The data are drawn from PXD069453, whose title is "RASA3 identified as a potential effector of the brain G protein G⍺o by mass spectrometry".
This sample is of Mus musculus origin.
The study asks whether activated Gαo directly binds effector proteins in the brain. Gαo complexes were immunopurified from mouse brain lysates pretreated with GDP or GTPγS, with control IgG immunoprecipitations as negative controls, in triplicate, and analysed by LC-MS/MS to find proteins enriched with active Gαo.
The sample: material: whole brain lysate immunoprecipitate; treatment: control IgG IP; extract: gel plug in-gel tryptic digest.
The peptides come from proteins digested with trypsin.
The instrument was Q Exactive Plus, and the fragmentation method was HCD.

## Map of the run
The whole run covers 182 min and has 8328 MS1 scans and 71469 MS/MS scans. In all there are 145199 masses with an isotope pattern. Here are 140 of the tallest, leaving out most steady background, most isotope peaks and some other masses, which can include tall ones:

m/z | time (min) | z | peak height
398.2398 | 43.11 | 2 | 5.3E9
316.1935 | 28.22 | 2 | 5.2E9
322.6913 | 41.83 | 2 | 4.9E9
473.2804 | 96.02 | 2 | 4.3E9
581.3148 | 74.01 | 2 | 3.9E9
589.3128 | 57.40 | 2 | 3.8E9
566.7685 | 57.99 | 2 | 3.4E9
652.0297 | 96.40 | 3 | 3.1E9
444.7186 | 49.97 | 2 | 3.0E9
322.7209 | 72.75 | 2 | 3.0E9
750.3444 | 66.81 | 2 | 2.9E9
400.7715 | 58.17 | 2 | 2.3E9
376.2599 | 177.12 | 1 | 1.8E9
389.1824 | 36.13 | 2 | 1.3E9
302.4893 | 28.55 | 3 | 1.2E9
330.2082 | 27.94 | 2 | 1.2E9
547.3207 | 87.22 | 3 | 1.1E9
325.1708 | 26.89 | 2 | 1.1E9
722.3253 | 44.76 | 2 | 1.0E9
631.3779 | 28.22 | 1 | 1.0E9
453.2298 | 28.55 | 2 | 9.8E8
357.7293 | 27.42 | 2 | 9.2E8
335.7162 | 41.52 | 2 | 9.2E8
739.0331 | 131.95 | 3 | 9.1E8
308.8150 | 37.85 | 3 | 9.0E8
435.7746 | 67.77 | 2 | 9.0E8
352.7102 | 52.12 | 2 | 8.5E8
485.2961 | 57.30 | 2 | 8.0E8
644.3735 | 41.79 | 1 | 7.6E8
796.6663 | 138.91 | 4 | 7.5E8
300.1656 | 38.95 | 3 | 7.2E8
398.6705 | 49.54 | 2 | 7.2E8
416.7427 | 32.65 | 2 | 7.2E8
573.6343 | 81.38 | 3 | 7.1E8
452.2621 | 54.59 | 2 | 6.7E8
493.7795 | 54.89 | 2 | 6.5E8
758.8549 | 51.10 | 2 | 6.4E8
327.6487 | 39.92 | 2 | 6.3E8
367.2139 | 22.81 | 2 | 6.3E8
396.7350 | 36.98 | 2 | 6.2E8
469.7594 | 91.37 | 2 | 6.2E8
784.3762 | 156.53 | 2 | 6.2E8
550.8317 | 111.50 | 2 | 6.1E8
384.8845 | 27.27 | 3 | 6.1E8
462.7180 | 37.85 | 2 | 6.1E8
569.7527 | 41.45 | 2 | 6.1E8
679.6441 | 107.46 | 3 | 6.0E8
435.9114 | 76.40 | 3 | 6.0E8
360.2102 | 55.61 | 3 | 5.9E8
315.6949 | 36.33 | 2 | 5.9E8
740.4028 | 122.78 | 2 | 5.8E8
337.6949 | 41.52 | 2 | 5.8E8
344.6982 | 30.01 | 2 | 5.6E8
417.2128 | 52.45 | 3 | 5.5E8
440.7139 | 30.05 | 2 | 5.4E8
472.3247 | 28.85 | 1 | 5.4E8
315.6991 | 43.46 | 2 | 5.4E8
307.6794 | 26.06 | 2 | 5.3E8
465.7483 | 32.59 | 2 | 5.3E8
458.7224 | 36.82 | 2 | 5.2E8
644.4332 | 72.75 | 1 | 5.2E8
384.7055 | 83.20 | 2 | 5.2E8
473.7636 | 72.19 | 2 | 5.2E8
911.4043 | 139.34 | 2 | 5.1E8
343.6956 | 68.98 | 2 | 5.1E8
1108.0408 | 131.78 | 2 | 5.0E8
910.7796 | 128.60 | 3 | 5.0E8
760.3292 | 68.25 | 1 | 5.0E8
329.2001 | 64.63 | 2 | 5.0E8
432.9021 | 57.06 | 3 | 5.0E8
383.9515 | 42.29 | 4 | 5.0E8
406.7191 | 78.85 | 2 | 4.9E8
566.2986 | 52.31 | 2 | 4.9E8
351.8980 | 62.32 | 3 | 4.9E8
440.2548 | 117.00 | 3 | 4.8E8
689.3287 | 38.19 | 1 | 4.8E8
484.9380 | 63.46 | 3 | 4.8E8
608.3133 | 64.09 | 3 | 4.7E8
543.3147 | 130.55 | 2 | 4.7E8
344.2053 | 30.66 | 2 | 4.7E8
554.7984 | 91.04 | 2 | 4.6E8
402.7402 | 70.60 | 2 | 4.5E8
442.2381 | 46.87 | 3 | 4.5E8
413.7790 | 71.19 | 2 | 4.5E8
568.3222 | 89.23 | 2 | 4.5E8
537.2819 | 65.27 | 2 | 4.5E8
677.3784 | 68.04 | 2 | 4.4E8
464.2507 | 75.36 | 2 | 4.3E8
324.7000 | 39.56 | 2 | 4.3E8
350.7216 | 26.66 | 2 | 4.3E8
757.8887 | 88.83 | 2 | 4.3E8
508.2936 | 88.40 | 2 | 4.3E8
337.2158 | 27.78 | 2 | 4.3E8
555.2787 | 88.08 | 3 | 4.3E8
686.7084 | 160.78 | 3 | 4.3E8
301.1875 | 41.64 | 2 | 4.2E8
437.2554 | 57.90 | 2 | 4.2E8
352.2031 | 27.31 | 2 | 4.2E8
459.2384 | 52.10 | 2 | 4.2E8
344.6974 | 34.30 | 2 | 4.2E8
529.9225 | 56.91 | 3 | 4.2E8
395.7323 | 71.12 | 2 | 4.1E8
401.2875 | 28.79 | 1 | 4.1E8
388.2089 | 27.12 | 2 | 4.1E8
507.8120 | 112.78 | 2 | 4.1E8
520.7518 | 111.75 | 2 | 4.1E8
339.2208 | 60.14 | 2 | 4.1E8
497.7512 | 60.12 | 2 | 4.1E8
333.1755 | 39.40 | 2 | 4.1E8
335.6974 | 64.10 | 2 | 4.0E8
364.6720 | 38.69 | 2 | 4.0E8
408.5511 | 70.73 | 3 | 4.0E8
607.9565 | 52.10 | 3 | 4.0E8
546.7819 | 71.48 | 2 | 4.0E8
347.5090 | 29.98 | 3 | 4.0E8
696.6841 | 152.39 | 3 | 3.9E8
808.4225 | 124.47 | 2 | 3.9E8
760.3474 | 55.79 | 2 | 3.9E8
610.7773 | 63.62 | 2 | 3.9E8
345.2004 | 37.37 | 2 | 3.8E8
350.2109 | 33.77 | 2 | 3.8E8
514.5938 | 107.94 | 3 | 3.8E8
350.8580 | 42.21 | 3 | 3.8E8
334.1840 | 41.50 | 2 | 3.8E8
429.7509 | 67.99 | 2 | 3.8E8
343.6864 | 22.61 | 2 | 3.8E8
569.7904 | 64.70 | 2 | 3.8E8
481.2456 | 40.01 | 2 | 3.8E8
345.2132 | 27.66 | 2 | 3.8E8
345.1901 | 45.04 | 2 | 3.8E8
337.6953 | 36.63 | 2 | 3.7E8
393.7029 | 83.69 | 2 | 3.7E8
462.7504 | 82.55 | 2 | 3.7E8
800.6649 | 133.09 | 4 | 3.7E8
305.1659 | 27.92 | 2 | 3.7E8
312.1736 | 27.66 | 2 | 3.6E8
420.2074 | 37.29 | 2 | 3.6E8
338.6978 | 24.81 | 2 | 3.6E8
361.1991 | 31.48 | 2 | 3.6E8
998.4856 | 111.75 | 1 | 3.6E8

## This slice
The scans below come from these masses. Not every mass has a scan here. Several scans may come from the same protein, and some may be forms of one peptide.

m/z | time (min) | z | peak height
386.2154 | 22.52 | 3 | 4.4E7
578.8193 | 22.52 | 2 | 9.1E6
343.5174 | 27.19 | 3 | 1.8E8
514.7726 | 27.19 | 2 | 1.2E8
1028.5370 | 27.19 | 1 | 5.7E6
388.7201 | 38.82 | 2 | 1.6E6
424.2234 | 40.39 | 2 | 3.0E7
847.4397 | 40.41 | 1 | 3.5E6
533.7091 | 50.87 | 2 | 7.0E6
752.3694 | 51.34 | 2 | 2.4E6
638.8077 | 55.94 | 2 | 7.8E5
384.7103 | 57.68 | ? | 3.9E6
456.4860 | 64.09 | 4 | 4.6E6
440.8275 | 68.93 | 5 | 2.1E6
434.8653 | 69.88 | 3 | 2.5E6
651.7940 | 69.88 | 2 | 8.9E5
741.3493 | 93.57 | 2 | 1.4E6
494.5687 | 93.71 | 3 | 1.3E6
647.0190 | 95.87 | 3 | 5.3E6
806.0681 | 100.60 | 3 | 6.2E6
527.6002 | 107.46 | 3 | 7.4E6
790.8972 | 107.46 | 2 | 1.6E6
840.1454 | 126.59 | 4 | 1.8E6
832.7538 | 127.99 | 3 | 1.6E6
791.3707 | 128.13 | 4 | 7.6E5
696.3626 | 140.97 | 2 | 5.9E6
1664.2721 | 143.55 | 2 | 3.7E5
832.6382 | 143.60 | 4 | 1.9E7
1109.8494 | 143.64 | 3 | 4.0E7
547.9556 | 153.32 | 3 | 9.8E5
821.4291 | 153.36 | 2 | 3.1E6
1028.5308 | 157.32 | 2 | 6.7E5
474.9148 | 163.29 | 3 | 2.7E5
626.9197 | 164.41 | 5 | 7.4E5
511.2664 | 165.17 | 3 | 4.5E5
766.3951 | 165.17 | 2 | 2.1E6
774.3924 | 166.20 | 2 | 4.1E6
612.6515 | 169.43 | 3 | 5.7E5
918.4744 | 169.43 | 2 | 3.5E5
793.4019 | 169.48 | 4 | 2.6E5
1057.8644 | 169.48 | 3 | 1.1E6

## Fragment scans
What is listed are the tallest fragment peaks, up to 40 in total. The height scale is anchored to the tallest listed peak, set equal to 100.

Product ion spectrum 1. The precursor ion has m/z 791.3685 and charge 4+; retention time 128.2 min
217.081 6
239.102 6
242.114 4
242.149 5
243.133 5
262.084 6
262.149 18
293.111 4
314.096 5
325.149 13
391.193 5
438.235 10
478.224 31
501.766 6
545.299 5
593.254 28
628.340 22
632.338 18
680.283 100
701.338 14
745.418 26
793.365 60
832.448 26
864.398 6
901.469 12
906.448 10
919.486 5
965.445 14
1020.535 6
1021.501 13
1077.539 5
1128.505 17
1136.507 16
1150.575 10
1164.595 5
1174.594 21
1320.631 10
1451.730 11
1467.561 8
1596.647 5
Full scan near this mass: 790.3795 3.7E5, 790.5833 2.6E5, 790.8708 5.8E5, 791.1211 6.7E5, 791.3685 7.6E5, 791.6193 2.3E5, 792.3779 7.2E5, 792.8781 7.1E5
Peptide: RLSTSSLSSTGSSSLLEDSEDDLLSDSESR picked at isotope +2
Match probability: 0.99
Could also be: none
From: Inositol-trisphosphate 3-kinase A (Itpka, Q8R071)
Explained peaks:
mz,ion
217.081,internal SE
243.133,internal LE
262.149,y2
391.193,y3
478.224,y4
501.766,b10-H2O++
545.299,b5
593.254,y5
632.338,b6
680.283,y6
745.418,b7
793.365,y7
832.448,b8
901.469,b9-H2O
906.448,y8
919.486,b9
1020.535,b10
1077.539,b11
1136.507,y10
1164.595,b12
1320.631,b14-H2O
1451.730,b15
1596.647,y14

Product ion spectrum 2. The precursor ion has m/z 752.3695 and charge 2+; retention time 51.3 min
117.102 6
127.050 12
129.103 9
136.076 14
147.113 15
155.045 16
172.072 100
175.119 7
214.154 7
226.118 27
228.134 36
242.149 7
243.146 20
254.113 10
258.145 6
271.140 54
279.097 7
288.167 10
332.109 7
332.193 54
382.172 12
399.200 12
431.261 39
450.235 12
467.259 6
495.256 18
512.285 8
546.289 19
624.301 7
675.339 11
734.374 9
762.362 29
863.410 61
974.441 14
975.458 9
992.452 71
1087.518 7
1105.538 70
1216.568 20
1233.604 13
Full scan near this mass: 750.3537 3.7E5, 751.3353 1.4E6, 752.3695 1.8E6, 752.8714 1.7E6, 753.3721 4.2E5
Peptide: GNVQLETSEDVGQK
Match probability: 0.99
Could also be: none
From: Inositol-trisphosphate 3-kinase A (Itpka, Q8R071)
Explained peaks:
mz,ion
129.103,y1-H2O
147.113,y1
155.045,b2-NH3
172.072,b2
214.154,internal QL-CO
228.134,internal VQ
242.149,internal QL
243.146,a3
254.113,b3-NH3
258.145,y2-NH3
271.140,b3
332.109,internal SED
332.193,y3
382.172,b4-NH3
399.200,b4
431.261,y4
495.256,b5-NH3
512.285,b5
546.289,y5
624.301,b6-NH3
762.362,y7
863.410,y8
974.441,y9-H2O
992.452,y9
1087.518,y10-H2O
1105.538,y10
1216.568,y11-NH3
1233.604,y11

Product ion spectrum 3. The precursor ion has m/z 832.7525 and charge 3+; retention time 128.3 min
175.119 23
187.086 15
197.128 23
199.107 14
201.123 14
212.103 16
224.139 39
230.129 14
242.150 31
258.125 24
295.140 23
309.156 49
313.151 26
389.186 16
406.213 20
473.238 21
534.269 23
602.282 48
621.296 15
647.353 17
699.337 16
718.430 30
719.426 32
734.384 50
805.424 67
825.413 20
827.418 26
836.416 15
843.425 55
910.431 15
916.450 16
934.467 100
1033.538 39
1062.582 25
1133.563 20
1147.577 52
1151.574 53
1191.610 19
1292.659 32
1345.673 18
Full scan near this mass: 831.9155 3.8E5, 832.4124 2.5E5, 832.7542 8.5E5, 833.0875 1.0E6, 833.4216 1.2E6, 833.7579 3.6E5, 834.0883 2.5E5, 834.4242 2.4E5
Peptide: (+42.01)-AKPVFEEPPNPTNVEASLQQMK
Match probability: 0.80
Could also be: none
From: Tropomodulin-2 (Tmod2, Q9JKK7), if the peptide is right
Explained peaks:
mz,ion
197.128,internal PV
199.107,internal PT
201.123,internal SL
212.103,internal PN
224.139,b2-H2O
242.150,b2
295.140,internal NPT-H2O
309.156,internal PPN
313.151,internal NPT
389.186,y3-NH3
406.213,y3
473.238,internal PVFE
534.269,y4
602.282,internal PVFEE
621.296,internal PPNPTN
647.353,y5
699.337,internal PVFEEP
734.384,y6
805.424,y7
825.413,b7-H2O
827.418,y15++
843.425,b7
916.450,y8-H2O
934.467,y8
1033.538,y9
1133.563,b10-H2O
1147.577,y10
1151.574,b10
1345.673,y12

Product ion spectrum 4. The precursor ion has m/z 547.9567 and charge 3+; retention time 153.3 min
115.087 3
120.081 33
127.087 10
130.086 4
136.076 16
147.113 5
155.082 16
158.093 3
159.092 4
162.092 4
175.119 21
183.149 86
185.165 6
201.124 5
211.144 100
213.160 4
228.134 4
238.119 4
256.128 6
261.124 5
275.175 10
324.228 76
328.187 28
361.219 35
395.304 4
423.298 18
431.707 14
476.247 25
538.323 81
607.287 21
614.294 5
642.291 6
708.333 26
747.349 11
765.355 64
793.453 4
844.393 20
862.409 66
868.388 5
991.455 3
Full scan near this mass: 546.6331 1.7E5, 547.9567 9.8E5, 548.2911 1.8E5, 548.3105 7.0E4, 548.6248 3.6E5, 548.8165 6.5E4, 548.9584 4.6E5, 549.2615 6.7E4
Peptide: (+26.02)-AILVDLEPGTMDSVR
Match probability: 0.90
Could also be: none
From: Tubulin beta-2A chain (Tubb2a, Q7TMM9) (or a close relative)
Explained peaks:
mz,ion
127.087,internal PG-CO
155.082,internal PG
158.093,y1-NH3
175.119,y1
183.149,a2
185.165,internal LV-CO
211.144,b2
213.160,internal LV
238.119,internal PGT-H2O
256.128,internal PGT
324.228,b3
328.187,internal LVD
361.219,y3
395.304,a4
423.298,b4
431.707,y8++
476.247,y4
538.323,b5
607.287,y5
708.333,y6
747.349,y7-H2O
765.355,y7
844.393,y8-H2O
862.409,y8
991.455,y9

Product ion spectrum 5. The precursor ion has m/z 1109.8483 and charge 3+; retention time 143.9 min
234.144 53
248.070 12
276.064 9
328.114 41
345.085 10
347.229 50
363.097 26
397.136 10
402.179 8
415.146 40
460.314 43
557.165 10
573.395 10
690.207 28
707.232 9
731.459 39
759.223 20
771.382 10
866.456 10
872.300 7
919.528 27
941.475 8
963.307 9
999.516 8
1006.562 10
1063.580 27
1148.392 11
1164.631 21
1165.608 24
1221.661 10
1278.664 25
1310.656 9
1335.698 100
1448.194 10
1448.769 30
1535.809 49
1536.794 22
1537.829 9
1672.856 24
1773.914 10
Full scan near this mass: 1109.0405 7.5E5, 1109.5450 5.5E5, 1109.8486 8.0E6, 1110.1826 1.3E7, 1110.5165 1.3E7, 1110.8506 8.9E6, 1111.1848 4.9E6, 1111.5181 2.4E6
Peptide: ESESC(+57.02)DC(+57.02)LQGFQLTHSLGGGTGSGMGTLLISK
Match probability: 0.99
Could also be: none
From: Tubulin beta-2A chain (Tubb2a, Q7TMM9) (or a close relative)
Explained peaks:
mz,ion
234.144,y2
248.070,internal SC(+57.02)
276.064,internal C(+57.02)D
328.114,b3-H2O
345.085,internal SC(+57.02)D-H2O
347.229,y3
363.097,internal SC(+57.02)D
402.179,internal C(+57.02)LQ
415.146,b4-H2O
460.314,y4
573.395,y5
690.207,b6-H2O
731.459,y7
919.528,y9
963.307,b8-H2O
999.516,y21-NH3++
1006.562,y10
1063.580,y11
1148.392,b10-H2O
1164.631,y12
1165.608,y24-NH3++
1221.661,y13
1278.664,y14
1310.656,y26++
1335.698,y15
1448.194,y28++
1448.769,y16
1535.809,y17
1672.856,y18
1773.914,y19

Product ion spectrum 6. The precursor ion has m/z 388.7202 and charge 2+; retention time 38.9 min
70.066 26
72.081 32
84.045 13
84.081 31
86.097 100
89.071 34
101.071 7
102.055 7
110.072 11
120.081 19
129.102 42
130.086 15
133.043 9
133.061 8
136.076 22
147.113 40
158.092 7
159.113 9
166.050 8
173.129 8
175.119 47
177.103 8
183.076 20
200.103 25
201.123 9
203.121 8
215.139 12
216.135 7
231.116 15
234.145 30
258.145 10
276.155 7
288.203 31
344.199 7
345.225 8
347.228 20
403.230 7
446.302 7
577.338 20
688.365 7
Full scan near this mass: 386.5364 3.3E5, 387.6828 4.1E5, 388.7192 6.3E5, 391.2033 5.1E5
Peptide: AQMVLSK
Match probability: 0.99
Could also be: none
From: Protein scribble homolog (Scrib, Q80U72)
Explained peaks:
mz,ion
72.081,Imm-V
84.045,Imm-Q-NH3
84.081,Imm-K-NH3
86.097,Imm-L/I
101.071,Imm-Q
129.102,y1-H2O
130.086,y1-NH3
147.113,y1
173.129,internal LS-CO
183.076,b2-NH3
200.103,b2
201.123,internal LS
203.121,internal MV-CO
215.139,y4-NH3++
216.135,y2-H2O
231.116,internal MV
234.145,y2
344.199,y6-H2O++
347.228,y3
446.302,y4
577.338,y5
688.365,y6-NH3

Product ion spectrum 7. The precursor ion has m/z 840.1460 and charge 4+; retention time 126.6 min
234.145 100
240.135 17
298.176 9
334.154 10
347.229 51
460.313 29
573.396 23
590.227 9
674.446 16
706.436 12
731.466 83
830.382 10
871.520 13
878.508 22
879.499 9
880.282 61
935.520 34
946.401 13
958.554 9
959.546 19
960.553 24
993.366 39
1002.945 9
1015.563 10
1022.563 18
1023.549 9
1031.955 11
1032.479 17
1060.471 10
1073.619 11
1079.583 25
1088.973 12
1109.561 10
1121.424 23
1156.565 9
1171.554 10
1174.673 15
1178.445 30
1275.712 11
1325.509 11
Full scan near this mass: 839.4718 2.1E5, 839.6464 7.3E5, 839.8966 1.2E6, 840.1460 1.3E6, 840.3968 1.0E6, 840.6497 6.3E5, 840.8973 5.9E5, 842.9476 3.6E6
Relative to scan 5, the neutral mass is about 30.03 Da heavier. Shared peaks include scan 5's y2, y3, y4, y5 and y7.
Peptide: KESESCDCLQGFQLTHSLGGGTGSGM(+15.99)GTLLISK
Match probability: 0.90
Could also be: none
From: Tubulin beta-2A chain (Tubb2a, Q7TMM9) (or a close relative)
Explained peaks:
mz,ion
234.145,y2
240.135,b2-H2O
347.229,y3
460.313,y4
573.396,y5
674.446,y6
731.466,y7
871.520,y9-CH4SO
878.508,y8
935.520,y9
958.554,y10-CH4SO
1022.563,y10
1079.583,y11
1109.561,y23-NH3++

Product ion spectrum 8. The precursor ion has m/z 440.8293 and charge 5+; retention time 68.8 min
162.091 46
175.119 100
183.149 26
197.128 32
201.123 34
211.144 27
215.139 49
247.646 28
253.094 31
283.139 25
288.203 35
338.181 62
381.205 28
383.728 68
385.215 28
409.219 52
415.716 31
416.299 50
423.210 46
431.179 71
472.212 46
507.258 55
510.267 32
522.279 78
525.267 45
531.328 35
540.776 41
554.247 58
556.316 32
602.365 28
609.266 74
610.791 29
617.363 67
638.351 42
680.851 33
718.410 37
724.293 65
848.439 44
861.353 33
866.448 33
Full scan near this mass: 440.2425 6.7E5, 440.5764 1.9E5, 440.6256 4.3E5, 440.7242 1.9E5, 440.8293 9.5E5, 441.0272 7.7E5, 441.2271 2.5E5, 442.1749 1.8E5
Peptide: RHEVIGSSLLFVHDHC(+57.02)HR picked at isotope +1
Match probability: 0.90
Could also be: none
From: Inositol-trisphosphate 3-kinase A (Itpka, Q8R071)
Explained peaks:
mz,ion
175.119,y1
201.123,internal SL
253.094,internal HD
338.181,b6-NH3++
381.205,b7-H2O++
423.210,b3
431.179,y6++
472.212,y3
522.279,b4
554.247,y8++
609.266,y4
610.791,y9++
724.293,y5
848.439,b8-H2O
861.353,y6
866.448,b8

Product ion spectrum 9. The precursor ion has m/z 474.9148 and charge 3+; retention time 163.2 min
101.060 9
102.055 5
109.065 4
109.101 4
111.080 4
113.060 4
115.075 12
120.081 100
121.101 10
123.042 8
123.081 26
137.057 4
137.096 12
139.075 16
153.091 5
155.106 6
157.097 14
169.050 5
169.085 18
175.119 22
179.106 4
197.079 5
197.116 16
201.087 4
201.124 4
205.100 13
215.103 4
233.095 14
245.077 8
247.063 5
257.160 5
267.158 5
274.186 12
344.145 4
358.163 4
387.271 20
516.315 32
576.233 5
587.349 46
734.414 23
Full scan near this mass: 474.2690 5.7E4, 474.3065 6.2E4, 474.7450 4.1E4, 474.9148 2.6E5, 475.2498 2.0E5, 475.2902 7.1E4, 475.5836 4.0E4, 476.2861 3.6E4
Peptide: TMVDELFAEIVR
Match probability: 0.99
Could also be: none
From: Ras-related protein Rap-2a (Rap2a, Q80ZJ1)
Explained peaks:
mz,ion
102.055,Imm-E
120.081,Imm-F
175.119,y1
201.087,internal AE
205.100,a2
215.103,internal VD
233.095,b2
245.077,internal DE
257.160,y2-NH3
274.186,y2
344.145,internal VDE
358.163,internal DEL
387.271,y3
516.315,y4
576.233,b5
587.349,y5
734.414,y6

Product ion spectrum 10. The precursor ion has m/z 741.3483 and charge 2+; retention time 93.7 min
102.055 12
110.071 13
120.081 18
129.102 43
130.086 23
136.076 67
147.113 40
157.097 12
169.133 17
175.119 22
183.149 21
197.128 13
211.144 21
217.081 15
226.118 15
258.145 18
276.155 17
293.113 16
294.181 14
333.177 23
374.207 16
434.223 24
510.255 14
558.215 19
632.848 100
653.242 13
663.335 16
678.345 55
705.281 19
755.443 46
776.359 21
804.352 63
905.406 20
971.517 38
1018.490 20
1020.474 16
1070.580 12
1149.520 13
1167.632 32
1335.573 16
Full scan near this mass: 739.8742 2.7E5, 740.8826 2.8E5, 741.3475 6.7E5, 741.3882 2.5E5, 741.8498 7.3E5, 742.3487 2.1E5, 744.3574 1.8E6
Peptide: (+42.01)-DREDFVPFTGEK
Match probability: 0.50
Could also be: none
From: Tropomodulin-2 (Tmod2, Q9JKK7), if the peptide is right
Explained peaks:
mz,ion
102.055,Imm-E
120.081,Imm-F
129.102,y1-H2O
130.086,y1-NH3
147.113,y1
258.145,y2-H2O
276.155,y2
333.177,y3
434.223,y4
558.215,b4
678.345,y6
705.281,b5
776.359,a6
804.352,b6
1149.520,b9
1335.573,b11

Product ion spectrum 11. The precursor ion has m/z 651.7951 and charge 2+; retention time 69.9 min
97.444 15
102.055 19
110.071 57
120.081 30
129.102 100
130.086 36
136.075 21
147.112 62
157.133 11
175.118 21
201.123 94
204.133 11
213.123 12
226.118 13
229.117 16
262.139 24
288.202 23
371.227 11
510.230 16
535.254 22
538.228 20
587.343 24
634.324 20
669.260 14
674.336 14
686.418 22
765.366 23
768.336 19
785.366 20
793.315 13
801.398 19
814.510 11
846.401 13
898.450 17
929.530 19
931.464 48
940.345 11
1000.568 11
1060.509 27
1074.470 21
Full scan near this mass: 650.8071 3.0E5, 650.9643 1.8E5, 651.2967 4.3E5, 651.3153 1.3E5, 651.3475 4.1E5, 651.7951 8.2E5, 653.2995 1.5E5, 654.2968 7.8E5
Peptide: DIDGHMVC(+57.02)LDK
Match probability: 0.99
Could also be: none
From: Phospholipid hydroperoxide glutathione peroxidase GPX4 (Gpx4, O70325)
Explained peaks:
mz,ion
110.071,Imm-H
129.102,y1-H2O
130.086,y1-NH3
147.112,y1
201.123,a2
229.117,b2
262.139,y2
510.230,a5
535.254,y4
538.228,b5
634.324,y5
669.260,b6
765.366,y6
768.336,b7
1074.470,y9

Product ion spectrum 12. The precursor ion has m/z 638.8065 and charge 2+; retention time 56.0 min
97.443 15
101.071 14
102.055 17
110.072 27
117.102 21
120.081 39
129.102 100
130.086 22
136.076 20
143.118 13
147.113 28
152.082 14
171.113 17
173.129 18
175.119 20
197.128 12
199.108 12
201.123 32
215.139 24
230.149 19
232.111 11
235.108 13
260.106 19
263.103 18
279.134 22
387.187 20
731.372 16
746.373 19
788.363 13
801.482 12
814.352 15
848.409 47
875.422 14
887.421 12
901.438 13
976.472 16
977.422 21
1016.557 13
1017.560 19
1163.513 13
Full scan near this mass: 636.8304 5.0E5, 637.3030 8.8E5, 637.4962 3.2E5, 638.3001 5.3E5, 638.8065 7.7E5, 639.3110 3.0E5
Peptide: ISVYYNESSSK
Match probability: 0.90
Could also be: none
Explained peaks:
mz,ion
102.055,Imm-E
129.102,y1-H2O
130.086,y1-NH3
136.076,Imm-Y
147.113,y1
173.129,a2
201.123,b2
814.352,y7
977.422,y8
1163.513,y10

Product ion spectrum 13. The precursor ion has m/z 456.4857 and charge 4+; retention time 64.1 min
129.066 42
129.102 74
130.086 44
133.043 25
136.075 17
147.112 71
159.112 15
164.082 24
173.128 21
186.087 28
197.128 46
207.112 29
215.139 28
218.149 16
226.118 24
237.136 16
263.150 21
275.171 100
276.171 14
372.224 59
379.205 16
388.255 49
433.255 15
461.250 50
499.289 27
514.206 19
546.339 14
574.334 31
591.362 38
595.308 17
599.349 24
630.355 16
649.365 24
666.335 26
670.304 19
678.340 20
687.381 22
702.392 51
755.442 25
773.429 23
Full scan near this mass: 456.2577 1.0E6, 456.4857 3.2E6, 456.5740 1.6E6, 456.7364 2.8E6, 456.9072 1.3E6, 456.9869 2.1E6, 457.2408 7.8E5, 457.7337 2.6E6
Peptide: EIVHIQAGQC(+57.02)GNQIGAK
Match probability: 0.45
Could also be: EIVHLQAGQC(+57.02)GNQIGAK (0.45)
Leucine and isoleucine cannot be told apart here.
From: Tubulin beta-2A chain (Tubb2a, Q7TMM9) (or a close relative)
Explained peaks, taking the likeliest candidate:
mz,ion
129.066,internal AG
129.102,y1-H2O
130.086,y1-NH3
133.043,Imm-C(cam)
147.112,y1
186.087,internal GQ
215.139,a2
218.149,y2
237.136,internal VH
275.171,y3
379.205,internal HIQ
388.255,y4
461.250,b4-H2O
499.289,y5-NH3
574.334,b5-H2O
630.355,y6
687.381,y7
702.392,b6-H2O
773.429,b7-H2O

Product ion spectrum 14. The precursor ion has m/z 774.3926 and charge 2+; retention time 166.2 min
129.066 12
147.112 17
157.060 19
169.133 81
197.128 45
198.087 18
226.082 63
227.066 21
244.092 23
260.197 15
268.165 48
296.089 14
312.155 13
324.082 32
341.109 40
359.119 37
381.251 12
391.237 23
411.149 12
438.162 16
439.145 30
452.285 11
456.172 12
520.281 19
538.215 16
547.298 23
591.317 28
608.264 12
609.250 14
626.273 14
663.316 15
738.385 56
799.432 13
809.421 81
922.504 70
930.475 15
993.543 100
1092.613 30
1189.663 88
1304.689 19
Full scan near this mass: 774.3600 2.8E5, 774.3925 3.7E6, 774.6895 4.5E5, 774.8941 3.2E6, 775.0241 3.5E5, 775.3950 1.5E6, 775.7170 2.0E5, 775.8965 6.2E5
Peptide: (+42.01)-SNDPVALAFAEMLK
Match probability: 0.55
Could also be: none
From: Tropomodulin-2 (Tmod2, Q9JKK7), if the peptide is right
Explained peaks:
mz,ion
147.112,y1
169.133,internal PV-CO
197.128,internal PV
226.082,b2-H2O
227.066,b2-NH3
244.092,b2
260.197,y2
268.165,internal PVA
312.155,internal DPV
341.109,b3-H2O
359.119,b3
381.251,internal PVAL
391.237,y3
438.162,b4-H2O
439.145,b4-NH3
452.285,internal PVALA
456.172,b4
520.281,y4
538.215,b5-NH3
591.317,y5
608.264,b6-H2O
609.250,b6-NH3
626.273,b6
738.385,y6
809.421,y7
922.504,y8
993.543,y9
1092.613,y10
1189.663,y11
1304.689,y12

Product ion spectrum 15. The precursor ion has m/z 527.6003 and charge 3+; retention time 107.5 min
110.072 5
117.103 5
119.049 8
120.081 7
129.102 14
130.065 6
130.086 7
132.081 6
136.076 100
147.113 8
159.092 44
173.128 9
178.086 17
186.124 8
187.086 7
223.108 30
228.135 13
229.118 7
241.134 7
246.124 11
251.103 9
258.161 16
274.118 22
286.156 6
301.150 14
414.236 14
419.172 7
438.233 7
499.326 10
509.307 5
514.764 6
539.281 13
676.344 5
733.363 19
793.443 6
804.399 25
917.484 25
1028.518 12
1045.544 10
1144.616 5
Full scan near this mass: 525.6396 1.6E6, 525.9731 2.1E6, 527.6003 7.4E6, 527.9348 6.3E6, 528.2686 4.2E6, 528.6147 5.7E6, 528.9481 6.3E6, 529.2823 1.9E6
Peptide: YSWVQLAGHTGSFK
Match probability: 0.99
Could also be: none
From: Inositol-trisphosphate 3-kinase A (Itpka, Q8R071)
Explained peaks:
mz,ion
110.072,Imm-H
120.081,Imm-F
129.102,y1-H2O
130.086,y1-NH3
136.076,Imm-Y
147.113,y1
159.092,Imm-W
223.108,a2
228.135,internal VQ
246.124,internal SW-CO
251.103,b2
258.161,internal WV-CO
274.118,internal SW
286.156,internal WV
419.172,b3-H2O
438.233,y4
514.764,y10-NH3++
539.281,y5
676.344,y6
733.363,y7
804.399,y8
917.484,y9
1028.518,y10-NH3
1045.544,y10
1144.616,y11

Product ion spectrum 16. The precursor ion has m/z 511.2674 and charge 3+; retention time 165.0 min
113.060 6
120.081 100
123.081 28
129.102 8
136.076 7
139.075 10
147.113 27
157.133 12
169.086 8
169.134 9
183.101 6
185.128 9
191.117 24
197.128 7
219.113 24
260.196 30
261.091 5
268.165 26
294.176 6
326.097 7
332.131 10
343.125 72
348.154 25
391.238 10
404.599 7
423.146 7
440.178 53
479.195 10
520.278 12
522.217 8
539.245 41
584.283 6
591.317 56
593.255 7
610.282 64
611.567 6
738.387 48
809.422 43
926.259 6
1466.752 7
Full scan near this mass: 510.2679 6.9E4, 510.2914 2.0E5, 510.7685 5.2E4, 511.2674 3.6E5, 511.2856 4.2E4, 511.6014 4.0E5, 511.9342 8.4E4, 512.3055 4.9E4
Peptide: (+26.02)-SNDPVALAFAEMLK
Match probability: 0.90
Could also be: none
From: Tropomodulin-2 (Tmod2, Q9JKK7)
Explained peaks:
mz,ion
120.081,Imm-F
129.102,y1-H2O
147.113,y1
157.133,internal AL-CO
169.134,internal PV-CO
185.128,internal AL
191.117,internal AF-CO
197.128,internal PV
219.113,internal AF
260.196,y2
261.091,internal EM
268.165,internal PVA
326.097,b3-NH3
343.125,b3
348.154,internal FAE
391.238,y3
423.146,b4-NH3
440.178,b4
479.195,internal FAEM
520.278,y4
522.217,b5-NH3
539.245,b5
591.317,y5
593.255,b6-NH3
610.282,b6
738.387,y6
809.422,y7

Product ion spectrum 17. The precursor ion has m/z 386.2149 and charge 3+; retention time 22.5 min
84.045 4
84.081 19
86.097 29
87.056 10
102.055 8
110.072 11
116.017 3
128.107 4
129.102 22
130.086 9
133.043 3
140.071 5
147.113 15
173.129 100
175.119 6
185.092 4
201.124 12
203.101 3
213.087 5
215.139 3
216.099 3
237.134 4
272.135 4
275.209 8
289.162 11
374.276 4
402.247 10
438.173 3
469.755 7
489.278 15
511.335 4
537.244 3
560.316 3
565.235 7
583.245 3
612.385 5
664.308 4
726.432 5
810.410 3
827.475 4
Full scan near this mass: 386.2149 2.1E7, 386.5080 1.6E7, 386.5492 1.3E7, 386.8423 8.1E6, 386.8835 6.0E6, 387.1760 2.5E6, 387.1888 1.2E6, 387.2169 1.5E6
Peptide: SLETNTHVKK
Match probability: 0.99
Could also be: none
From: Tropomodulin-2 (Tmod2, Q9JKK7)
Explained peaks:
mz,ion
84.045,Imm-E-H2O
84.081,Imm-K-NH3
86.097,Imm-L/I
87.056,Imm-N
102.055,Imm-E
110.072,Imm-H
129.102,y1-H2O
130.086,y1-NH3
147.113,y1
173.129,a2
201.124,b2
216.099,internal TN
237.134,internal HV
275.209,y2
374.276,y3
469.755,y8-H2O++
511.335,y4
612.385,y5
726.432,y6
827.475,y7

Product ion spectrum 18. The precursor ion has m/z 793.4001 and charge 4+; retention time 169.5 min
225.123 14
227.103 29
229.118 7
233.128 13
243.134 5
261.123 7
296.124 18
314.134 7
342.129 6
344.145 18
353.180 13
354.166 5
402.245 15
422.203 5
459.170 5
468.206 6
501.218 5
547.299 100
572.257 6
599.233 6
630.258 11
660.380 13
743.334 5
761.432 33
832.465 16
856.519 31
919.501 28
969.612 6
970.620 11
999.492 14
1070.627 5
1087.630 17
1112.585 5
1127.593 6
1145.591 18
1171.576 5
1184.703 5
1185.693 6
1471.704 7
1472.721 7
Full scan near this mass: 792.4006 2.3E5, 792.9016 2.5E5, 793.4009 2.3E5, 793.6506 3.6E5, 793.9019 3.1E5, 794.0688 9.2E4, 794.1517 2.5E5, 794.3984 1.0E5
Peptide: (+42.01)-LSEEELKQLENVLDDLDPESATLPAGFR
Match probability: 0.40
Could also be: none
From: Tropomodulin-2 (Tmod2, Q9JKK7), if the peptide is right
Explained peaks:
mz,ion
225.123,b2-H2O
227.103,internal PE
229.118,internal LD
243.134,b2
296.124,internal PES-H2O
314.134,internal PES
342.129,internal DPE
344.145,internal LDD
354.166,b3-H2O
459.170,internal DDLD
501.218,b4
547.299,y5
630.258,b5
660.380,y6
743.334,b6
761.432,y7
832.465,y8
919.501,y9
999.492,b8
1112.585,b9
1127.593,y11-H2O
1145.591,y11
1471.704,y14-NH3

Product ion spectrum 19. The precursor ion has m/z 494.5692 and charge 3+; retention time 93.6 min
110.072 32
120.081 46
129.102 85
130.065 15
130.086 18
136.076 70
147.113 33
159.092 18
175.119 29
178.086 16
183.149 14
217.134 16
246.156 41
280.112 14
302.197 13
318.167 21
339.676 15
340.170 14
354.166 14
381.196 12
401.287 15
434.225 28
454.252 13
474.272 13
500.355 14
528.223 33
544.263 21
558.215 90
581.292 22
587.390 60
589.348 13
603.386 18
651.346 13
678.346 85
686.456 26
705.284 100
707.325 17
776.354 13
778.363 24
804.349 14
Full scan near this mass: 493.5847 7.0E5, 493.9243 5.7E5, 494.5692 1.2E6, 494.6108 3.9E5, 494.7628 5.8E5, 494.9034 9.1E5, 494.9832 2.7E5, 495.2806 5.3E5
Peptide: (+42.01)-DREDFVPFTGEK
Match probability: 0.70
Could also be: none
From: Tropomodulin-2 (Tmod2, Q9JKK7), if the peptide is right
Explained peaks:
mz,ion
120.081,Imm-F
129.102,y1-H2O
130.086,y1-NH3
147.113,y1
339.676,y6++
434.225,y4
558.215,b4
581.292,y5
678.346,y6
705.284,b5
776.354,a6
804.349,b6

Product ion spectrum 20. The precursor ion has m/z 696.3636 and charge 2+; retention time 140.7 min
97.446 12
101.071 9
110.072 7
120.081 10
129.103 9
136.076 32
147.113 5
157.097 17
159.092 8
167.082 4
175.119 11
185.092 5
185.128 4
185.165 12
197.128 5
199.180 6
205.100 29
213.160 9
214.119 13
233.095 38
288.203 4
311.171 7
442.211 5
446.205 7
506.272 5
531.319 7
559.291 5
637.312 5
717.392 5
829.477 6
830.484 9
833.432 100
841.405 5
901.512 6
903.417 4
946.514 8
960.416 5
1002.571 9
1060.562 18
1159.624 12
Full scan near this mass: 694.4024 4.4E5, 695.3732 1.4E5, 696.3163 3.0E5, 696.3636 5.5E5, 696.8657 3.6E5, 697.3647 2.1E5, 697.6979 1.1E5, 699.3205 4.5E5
Peptide: TMVNLPVMSPFR
Match probability: 0.99
Could also be: none
From: Inositol-trisphosphate 3-kinase A (Itpka, Q8R071)
Explained peaks:
mz,ion
120.081,Imm-F
157.097,internal SP-CO
167.082,internal SP-H2O
175.119,y1
185.092,internal SP
197.128,internal PV
205.100,a2
214.119,internal VN
233.095,b2
446.205,b4
506.272,y4
559.291,b5
637.312,y5
833.432,y7
946.514,y8
1060.562,y9
1159.624,y10

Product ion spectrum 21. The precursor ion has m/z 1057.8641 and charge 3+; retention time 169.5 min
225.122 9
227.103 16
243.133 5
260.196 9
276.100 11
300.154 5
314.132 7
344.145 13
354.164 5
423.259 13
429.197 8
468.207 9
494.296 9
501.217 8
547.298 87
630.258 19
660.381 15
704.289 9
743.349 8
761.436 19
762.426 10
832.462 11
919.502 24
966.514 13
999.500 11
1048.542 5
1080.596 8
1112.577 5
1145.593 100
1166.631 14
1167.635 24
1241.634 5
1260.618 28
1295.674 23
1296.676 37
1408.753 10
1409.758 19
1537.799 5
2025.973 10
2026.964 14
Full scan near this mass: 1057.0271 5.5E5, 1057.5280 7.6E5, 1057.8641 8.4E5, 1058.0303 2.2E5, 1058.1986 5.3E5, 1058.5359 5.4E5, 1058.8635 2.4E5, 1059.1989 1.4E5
Peptide: (+43.01)-LSEEELKQLENVLDDLDPESATLPAGFR
Match probability: 0.30
Could also be: none
From: Tropomodulin-2 (Tmod2, Q9JKK7), if the peptide is right
Explained peaks:
mz,ion
225.122,internal EL-H2O
227.103,internal PE
243.133,internal EL
314.132,internal PES
344.145,internal LDD
501.217,internal EEEL
547.298,y5
660.381,y6
761.436,y7
832.462,y8
919.502,y9
1048.542,y10
1145.593,y11
1260.618,y12
2026.964,b17

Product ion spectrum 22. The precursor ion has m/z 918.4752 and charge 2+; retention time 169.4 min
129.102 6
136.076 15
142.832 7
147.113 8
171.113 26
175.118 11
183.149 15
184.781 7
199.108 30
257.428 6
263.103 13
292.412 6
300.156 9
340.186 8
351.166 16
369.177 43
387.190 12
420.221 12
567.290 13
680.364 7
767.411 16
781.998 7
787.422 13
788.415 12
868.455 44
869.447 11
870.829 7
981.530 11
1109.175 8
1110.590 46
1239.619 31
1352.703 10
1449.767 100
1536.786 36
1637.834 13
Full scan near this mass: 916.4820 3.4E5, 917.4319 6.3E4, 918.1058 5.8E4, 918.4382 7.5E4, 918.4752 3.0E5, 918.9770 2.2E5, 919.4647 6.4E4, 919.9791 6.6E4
Peptide: TPTSPLEELTSLFTSGR
Match probability: 0.99
Could also be: none
From: Neuronal tyrosine-phosphorylated phosphoinositide-3-kinase adapter 2 (Nyap2, Q8BM65)
Explained peaks:
mz,ion
171.113,a2
175.118,y1
199.108,b2
300.156,b3
340.186,internal PLE
369.177,b4-H2O
387.190,b4
420.221,y4
567.290,y5
680.364,y6
767.411,y7
868.455,y8
981.530,y9
1110.590,y10
1239.619,y11
1352.703,y12
1449.767,y13
1536.786,y14
1637.834,y15

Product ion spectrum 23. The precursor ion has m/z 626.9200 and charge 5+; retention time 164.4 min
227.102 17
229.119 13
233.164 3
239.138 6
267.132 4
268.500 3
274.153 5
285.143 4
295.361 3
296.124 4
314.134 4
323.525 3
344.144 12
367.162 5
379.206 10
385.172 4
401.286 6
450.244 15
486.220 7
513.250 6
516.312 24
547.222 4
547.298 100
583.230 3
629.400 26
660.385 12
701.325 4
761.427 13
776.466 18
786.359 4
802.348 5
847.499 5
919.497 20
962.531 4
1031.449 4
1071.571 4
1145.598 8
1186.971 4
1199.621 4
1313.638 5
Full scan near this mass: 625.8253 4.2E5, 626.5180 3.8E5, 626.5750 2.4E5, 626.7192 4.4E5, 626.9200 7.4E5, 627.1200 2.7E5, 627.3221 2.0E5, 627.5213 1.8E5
Peptide: LSEEELKQLENVLDDLDPESATLPAGFR picked at isotope +2
Match probability: 0.90
Could also be: none
From: Tropomodulin-2 (Tmod2, Q9JKK7)
Explained peaks:
mz,ion
227.102,internal PE
229.119,internal LD
274.153,y5++
296.124,internal PES-H2O
314.134,internal PES
344.144,internal LDD
379.206,y3
385.172,internal PESA
450.244,y4
486.220,internal PESAT
547.298,y5
660.385,y6
701.325,b6
761.427,y7
919.497,y9
1145.598,y11
1199.621,b10
1313.638,b11

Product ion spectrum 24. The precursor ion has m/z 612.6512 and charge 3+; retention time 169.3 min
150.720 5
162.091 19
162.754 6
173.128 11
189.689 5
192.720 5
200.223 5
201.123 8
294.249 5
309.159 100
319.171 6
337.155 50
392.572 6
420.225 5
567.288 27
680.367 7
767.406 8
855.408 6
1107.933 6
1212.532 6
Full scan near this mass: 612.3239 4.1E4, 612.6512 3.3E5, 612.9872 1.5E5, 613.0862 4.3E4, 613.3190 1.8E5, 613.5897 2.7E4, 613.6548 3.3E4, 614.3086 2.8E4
Same neutral mass as scan 22, at another charge and at about the same time. The peaks in common include that scan's y4, y5, y6 and y7.
Peptide: TPTSPLEELTSLFTSGR
Match probability: 0.90
Could also be: none
From: Neuronal tyrosine-phosphorylated phosphoinositide-3-kinase adapter 2 (Nyap2, Q8BM65)
Explained peaks:
mz,ion
319.171,y3
420.225,y4
567.288,y5
680.367,y6
767.406,y7
855.408,b8

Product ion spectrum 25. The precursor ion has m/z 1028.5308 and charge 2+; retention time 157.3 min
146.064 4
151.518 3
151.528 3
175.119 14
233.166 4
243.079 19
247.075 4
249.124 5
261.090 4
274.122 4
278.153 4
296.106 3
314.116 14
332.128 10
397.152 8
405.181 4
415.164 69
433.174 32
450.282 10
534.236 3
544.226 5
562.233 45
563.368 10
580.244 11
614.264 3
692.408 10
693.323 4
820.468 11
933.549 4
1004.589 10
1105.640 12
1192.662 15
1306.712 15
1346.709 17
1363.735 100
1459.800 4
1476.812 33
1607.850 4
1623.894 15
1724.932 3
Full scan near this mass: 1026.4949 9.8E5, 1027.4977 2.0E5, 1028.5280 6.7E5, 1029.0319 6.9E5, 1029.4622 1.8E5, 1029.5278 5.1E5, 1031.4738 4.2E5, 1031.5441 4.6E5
Peptide: (+26.02)-M(+15.99)SATFIGNSTAIQELFKR
Match probability: 0.90
Could also be: none
From: Tubulin beta-2A chain (Tubb2a, Q7TMM9) (or a close relative)
Explained peaks:
mz,ion
146.064,a1
175.119,y1
243.079,b2-H2O
249.124,internal TF
261.090,b2
314.116,b3-H2O
332.128,b3
405.181,a4
415.164,b4-H2O
433.174,b4
450.282,y3
562.233,b5-H2O
563.368,y4
580.244,b5
692.408,y5
693.323,b6
820.468,y6
933.549,y7
1004.589,y8
1105.640,y9
1192.662,y10
1306.712,y11
1346.709,y12-NH3
1363.735,y12
1459.800,y13-NH3
1476.812,y13
1623.894,y14
1724.932,y15

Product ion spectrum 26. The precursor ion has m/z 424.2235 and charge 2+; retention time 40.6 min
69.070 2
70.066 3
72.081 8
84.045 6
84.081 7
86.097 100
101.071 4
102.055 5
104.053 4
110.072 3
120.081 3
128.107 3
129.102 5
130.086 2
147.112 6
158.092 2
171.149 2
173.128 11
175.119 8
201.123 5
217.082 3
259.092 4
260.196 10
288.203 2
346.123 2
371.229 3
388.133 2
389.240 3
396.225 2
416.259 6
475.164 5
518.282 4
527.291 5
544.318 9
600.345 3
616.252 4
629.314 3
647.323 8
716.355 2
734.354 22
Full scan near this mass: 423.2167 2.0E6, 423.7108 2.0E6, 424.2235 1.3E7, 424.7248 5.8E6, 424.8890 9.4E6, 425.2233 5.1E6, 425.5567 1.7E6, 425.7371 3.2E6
Peptide: LSEEELK
Match probability: 0.95
Could also be: none
From: Tropomodulin-2 (Tmod2, Q9JKK7) (or a close relative)
Explained peaks:
mz,ion
84.045,Imm-E-H2O
84.081,Imm-K-NH3
86.097,Imm-L/I
102.055,Imm-E
129.102,y1-H2O
130.086,y1-NH3
147.112,y1
173.128,a2
201.123,b2
217.082,internal SE
259.092,internal EE
260.196,y2
346.123,internal SEE
371.229,y3-H2O
388.133,internal EEE
389.240,y3
475.164,internal SEEE
518.282,y4
629.314,y5-H2O
647.323,y5
734.354,y6

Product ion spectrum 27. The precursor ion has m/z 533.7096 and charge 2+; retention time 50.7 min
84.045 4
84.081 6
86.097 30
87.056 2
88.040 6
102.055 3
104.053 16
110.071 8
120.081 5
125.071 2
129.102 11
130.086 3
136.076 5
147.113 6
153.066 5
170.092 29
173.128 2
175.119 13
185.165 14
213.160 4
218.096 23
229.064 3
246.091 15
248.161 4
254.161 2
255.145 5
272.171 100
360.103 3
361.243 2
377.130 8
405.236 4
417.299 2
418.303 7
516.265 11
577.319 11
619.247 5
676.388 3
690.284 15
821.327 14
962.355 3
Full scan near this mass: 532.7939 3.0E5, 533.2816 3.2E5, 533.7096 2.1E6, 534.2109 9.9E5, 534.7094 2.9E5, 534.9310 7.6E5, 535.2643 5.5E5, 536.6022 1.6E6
Peptide: not identified

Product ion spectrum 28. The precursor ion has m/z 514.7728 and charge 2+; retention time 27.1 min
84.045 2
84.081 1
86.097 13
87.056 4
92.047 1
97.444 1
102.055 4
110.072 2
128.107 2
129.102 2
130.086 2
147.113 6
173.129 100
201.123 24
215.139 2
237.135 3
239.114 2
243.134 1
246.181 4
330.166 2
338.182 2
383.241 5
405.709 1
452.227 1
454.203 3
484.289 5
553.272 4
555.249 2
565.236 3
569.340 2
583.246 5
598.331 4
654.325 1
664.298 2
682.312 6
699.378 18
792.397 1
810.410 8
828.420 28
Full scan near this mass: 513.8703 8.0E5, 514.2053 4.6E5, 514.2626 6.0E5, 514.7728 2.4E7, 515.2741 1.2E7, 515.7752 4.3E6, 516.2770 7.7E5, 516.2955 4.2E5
Compared with scan 17, the neutral mass is about 128.09 Da lighter. Recurring here: that scan's b2 and y1. Moved by the same mass: scan 17's y3 to 246.181 (y2 here), y4 to 383.241 (y3 here), y5 to 484.289 (y4 here), y6 to 598.331 (y5 here), y7 to 699.378 (y6 here).
Peptide: SLETNTHVK
Match probability: 0.99
Could also be: none
From: Tropomodulin-2 (Tmod2, Q9JKK7)
Explained peaks:
mz,ion
84.045,Imm-E-H2O
84.081,Imm-K-NH3
86.097,Imm-L/I
87.056,Imm-N
102.055,Imm-E
110.072,Imm-H
129.102,y1-H2O
130.086,y1-NH3
147.113,y1
173.129,a2
201.123,b2
215.139,internal LE-CO
237.135,internal HV
239.114,internal TH
243.134,internal LE
246.181,y2
330.166,b3
338.182,internal THV
383.241,y3
405.709,y7-H2O++
452.227,internal NTHV
454.203,internal TNTH
484.289,y4
598.331,y5
699.378,y6
810.410,y7-H2O
828.420,y7

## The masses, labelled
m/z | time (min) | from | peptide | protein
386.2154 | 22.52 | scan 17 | SLETNTHVKK | Tmod2
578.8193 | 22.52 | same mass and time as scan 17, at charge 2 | SLETNTHVKK | Tmod2
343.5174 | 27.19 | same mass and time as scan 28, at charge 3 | SLETNTHVK | Tmod2
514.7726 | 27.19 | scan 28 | SLETNTHVK | Tmod2
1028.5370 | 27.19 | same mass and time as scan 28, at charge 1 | SLETNTHVK | Tmod2
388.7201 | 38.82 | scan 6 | AQMVLSK | Scrib
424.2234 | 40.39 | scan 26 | LSEEELK | Tmod2 (or a close relative)
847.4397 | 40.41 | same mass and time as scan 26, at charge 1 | LSEEELK | Tmod2 (or a close relative)
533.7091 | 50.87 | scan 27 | unknown | -
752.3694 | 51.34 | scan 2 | GNVQLETSEDVGQK | Itpka
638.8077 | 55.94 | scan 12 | ISVYYNESSSK | -
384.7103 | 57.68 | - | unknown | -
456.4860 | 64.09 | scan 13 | EIVHIQAGQC(+57.02)GNQIGAK (I or L uncertain) | Tubb2a (or a close relative)
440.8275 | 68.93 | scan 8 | RHEVIGSSLLFVHDHC(+57.02)HR picked at isotope +1 | Itpka
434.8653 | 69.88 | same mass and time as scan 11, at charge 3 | DIDGHMVC(+57.02)LDK | Gpx4
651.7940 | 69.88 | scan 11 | DIDGHMVC(+57.02)LDK | Gpx4
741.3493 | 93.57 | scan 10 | (+42.01)-DREDFVPFTGEK (uncertain) | Tmod2, if the peptide is right
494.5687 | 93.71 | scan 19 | (+42.01)-DREDFVPFTGEK (uncertain) | Tmod2, if the peptide is right
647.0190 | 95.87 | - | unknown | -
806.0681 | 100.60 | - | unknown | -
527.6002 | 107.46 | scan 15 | YSWVQLAGHTGSFK | Itpka
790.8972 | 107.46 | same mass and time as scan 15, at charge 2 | YSWVQLAGHTGSFK | Itpka
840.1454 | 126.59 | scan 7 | KESESCDCLQGFQLTHSLGGGTGSGM(+15.99)GTLLISK | Tubb2a (or a close relative)
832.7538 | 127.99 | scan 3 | (+42.01)-AKPVFEEPPNPTNVEASLQQMK (uncertain) | Tmod2, if the peptide is right
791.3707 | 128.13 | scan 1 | RLSTSSLSSTGSSSLLEDSEDDLLSDSESR picked at isotope +2 | Itpka
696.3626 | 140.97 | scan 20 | TMVNLPVMSPFR | Itpka
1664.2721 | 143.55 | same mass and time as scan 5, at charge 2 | ESESC(+57.02)DC(+57.02)LQGFQLTHSLGGGTGSGMGTLLISK | Tubb2a (or a close relative)
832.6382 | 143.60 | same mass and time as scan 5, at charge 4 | ESESC(+57.02)DC(+57.02)LQGFQLTHSLGGGTGSGMGTLLISK | Tubb2a (or a close relative)
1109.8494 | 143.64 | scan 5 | ESESC(+57.02)DC(+57.02)LQGFQLTHSLGGGTGSGMGTLLISK | Tubb2a (or a close relative)
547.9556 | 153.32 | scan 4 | (+26.02)-AILVDLEPGTMDSVR | Tubb2a (or a close relative)
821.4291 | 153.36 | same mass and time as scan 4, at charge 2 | (+26.02)-AILVDLEPGTMDSVR | Tubb2a (or a close relative)
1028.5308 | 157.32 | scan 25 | (+26.02)-M(+15.99)SATFIGNSTAIQELFKR | Tubb2a (or a close relative)
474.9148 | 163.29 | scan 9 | TMVDELFAEIVR | Rap2a
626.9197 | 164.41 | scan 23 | LSEEELKQLENVLDDLDPESATLPAGFR picked at isotope +2 | Tmod2
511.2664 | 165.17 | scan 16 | (+26.02)-SNDPVALAFAEMLK | Tmod2
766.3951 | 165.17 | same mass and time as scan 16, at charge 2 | (+26.02)-SNDPVALAFAEMLK | Tmod2
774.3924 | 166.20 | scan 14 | (+42.01)-SNDPVALAFAEMLK (uncertain) | Tmod2, if the peptide is right
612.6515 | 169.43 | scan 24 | TPTSPLEELTSLFTSGR | Nyap2
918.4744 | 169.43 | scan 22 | TPTSPLEELTSLFTSGR | Nyap2
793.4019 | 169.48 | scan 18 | (+42.01)-LSEEELKQLENVLDDLDPESATLPAGFR (only a guess) | Tmod2, if the peptide is right
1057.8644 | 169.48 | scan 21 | (+43.01)-LSEEELKQLENVLDDLDPESATLPAGFR (only a guess) | Tmod2, if the peptide is right

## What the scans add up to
- Scans 1, 2, 8, 15 and 20: 5 peptides of Inositol-trisphosphate 3-kinase A (Itpka, Q8R071). These scans cover residues 117-146, 149-162, 170-181, 184-197 and 390-407 of its 459 residues.
- Scans 4, 5, 7, 13 and 25: 5 peptides of Tubulin beta-2A chain (Tubb2a, Q7TMM9). These scans cover residues 3-19, 63-77, 122-154 and 363-380 of its 445 residues. Each could also come from a close relative.
- Scans 16, 17, 23, 26 and 28: 5 peptides of Tropomodulin-2 (Tmod2, Q9JKK7). These scans cover residues 24-51, 221-230 and 238-251 of its 351 residues. 1 of the peptides could also come from a close relative. Scans 3, 10, 14, 18, 19 and 21 may belong here too.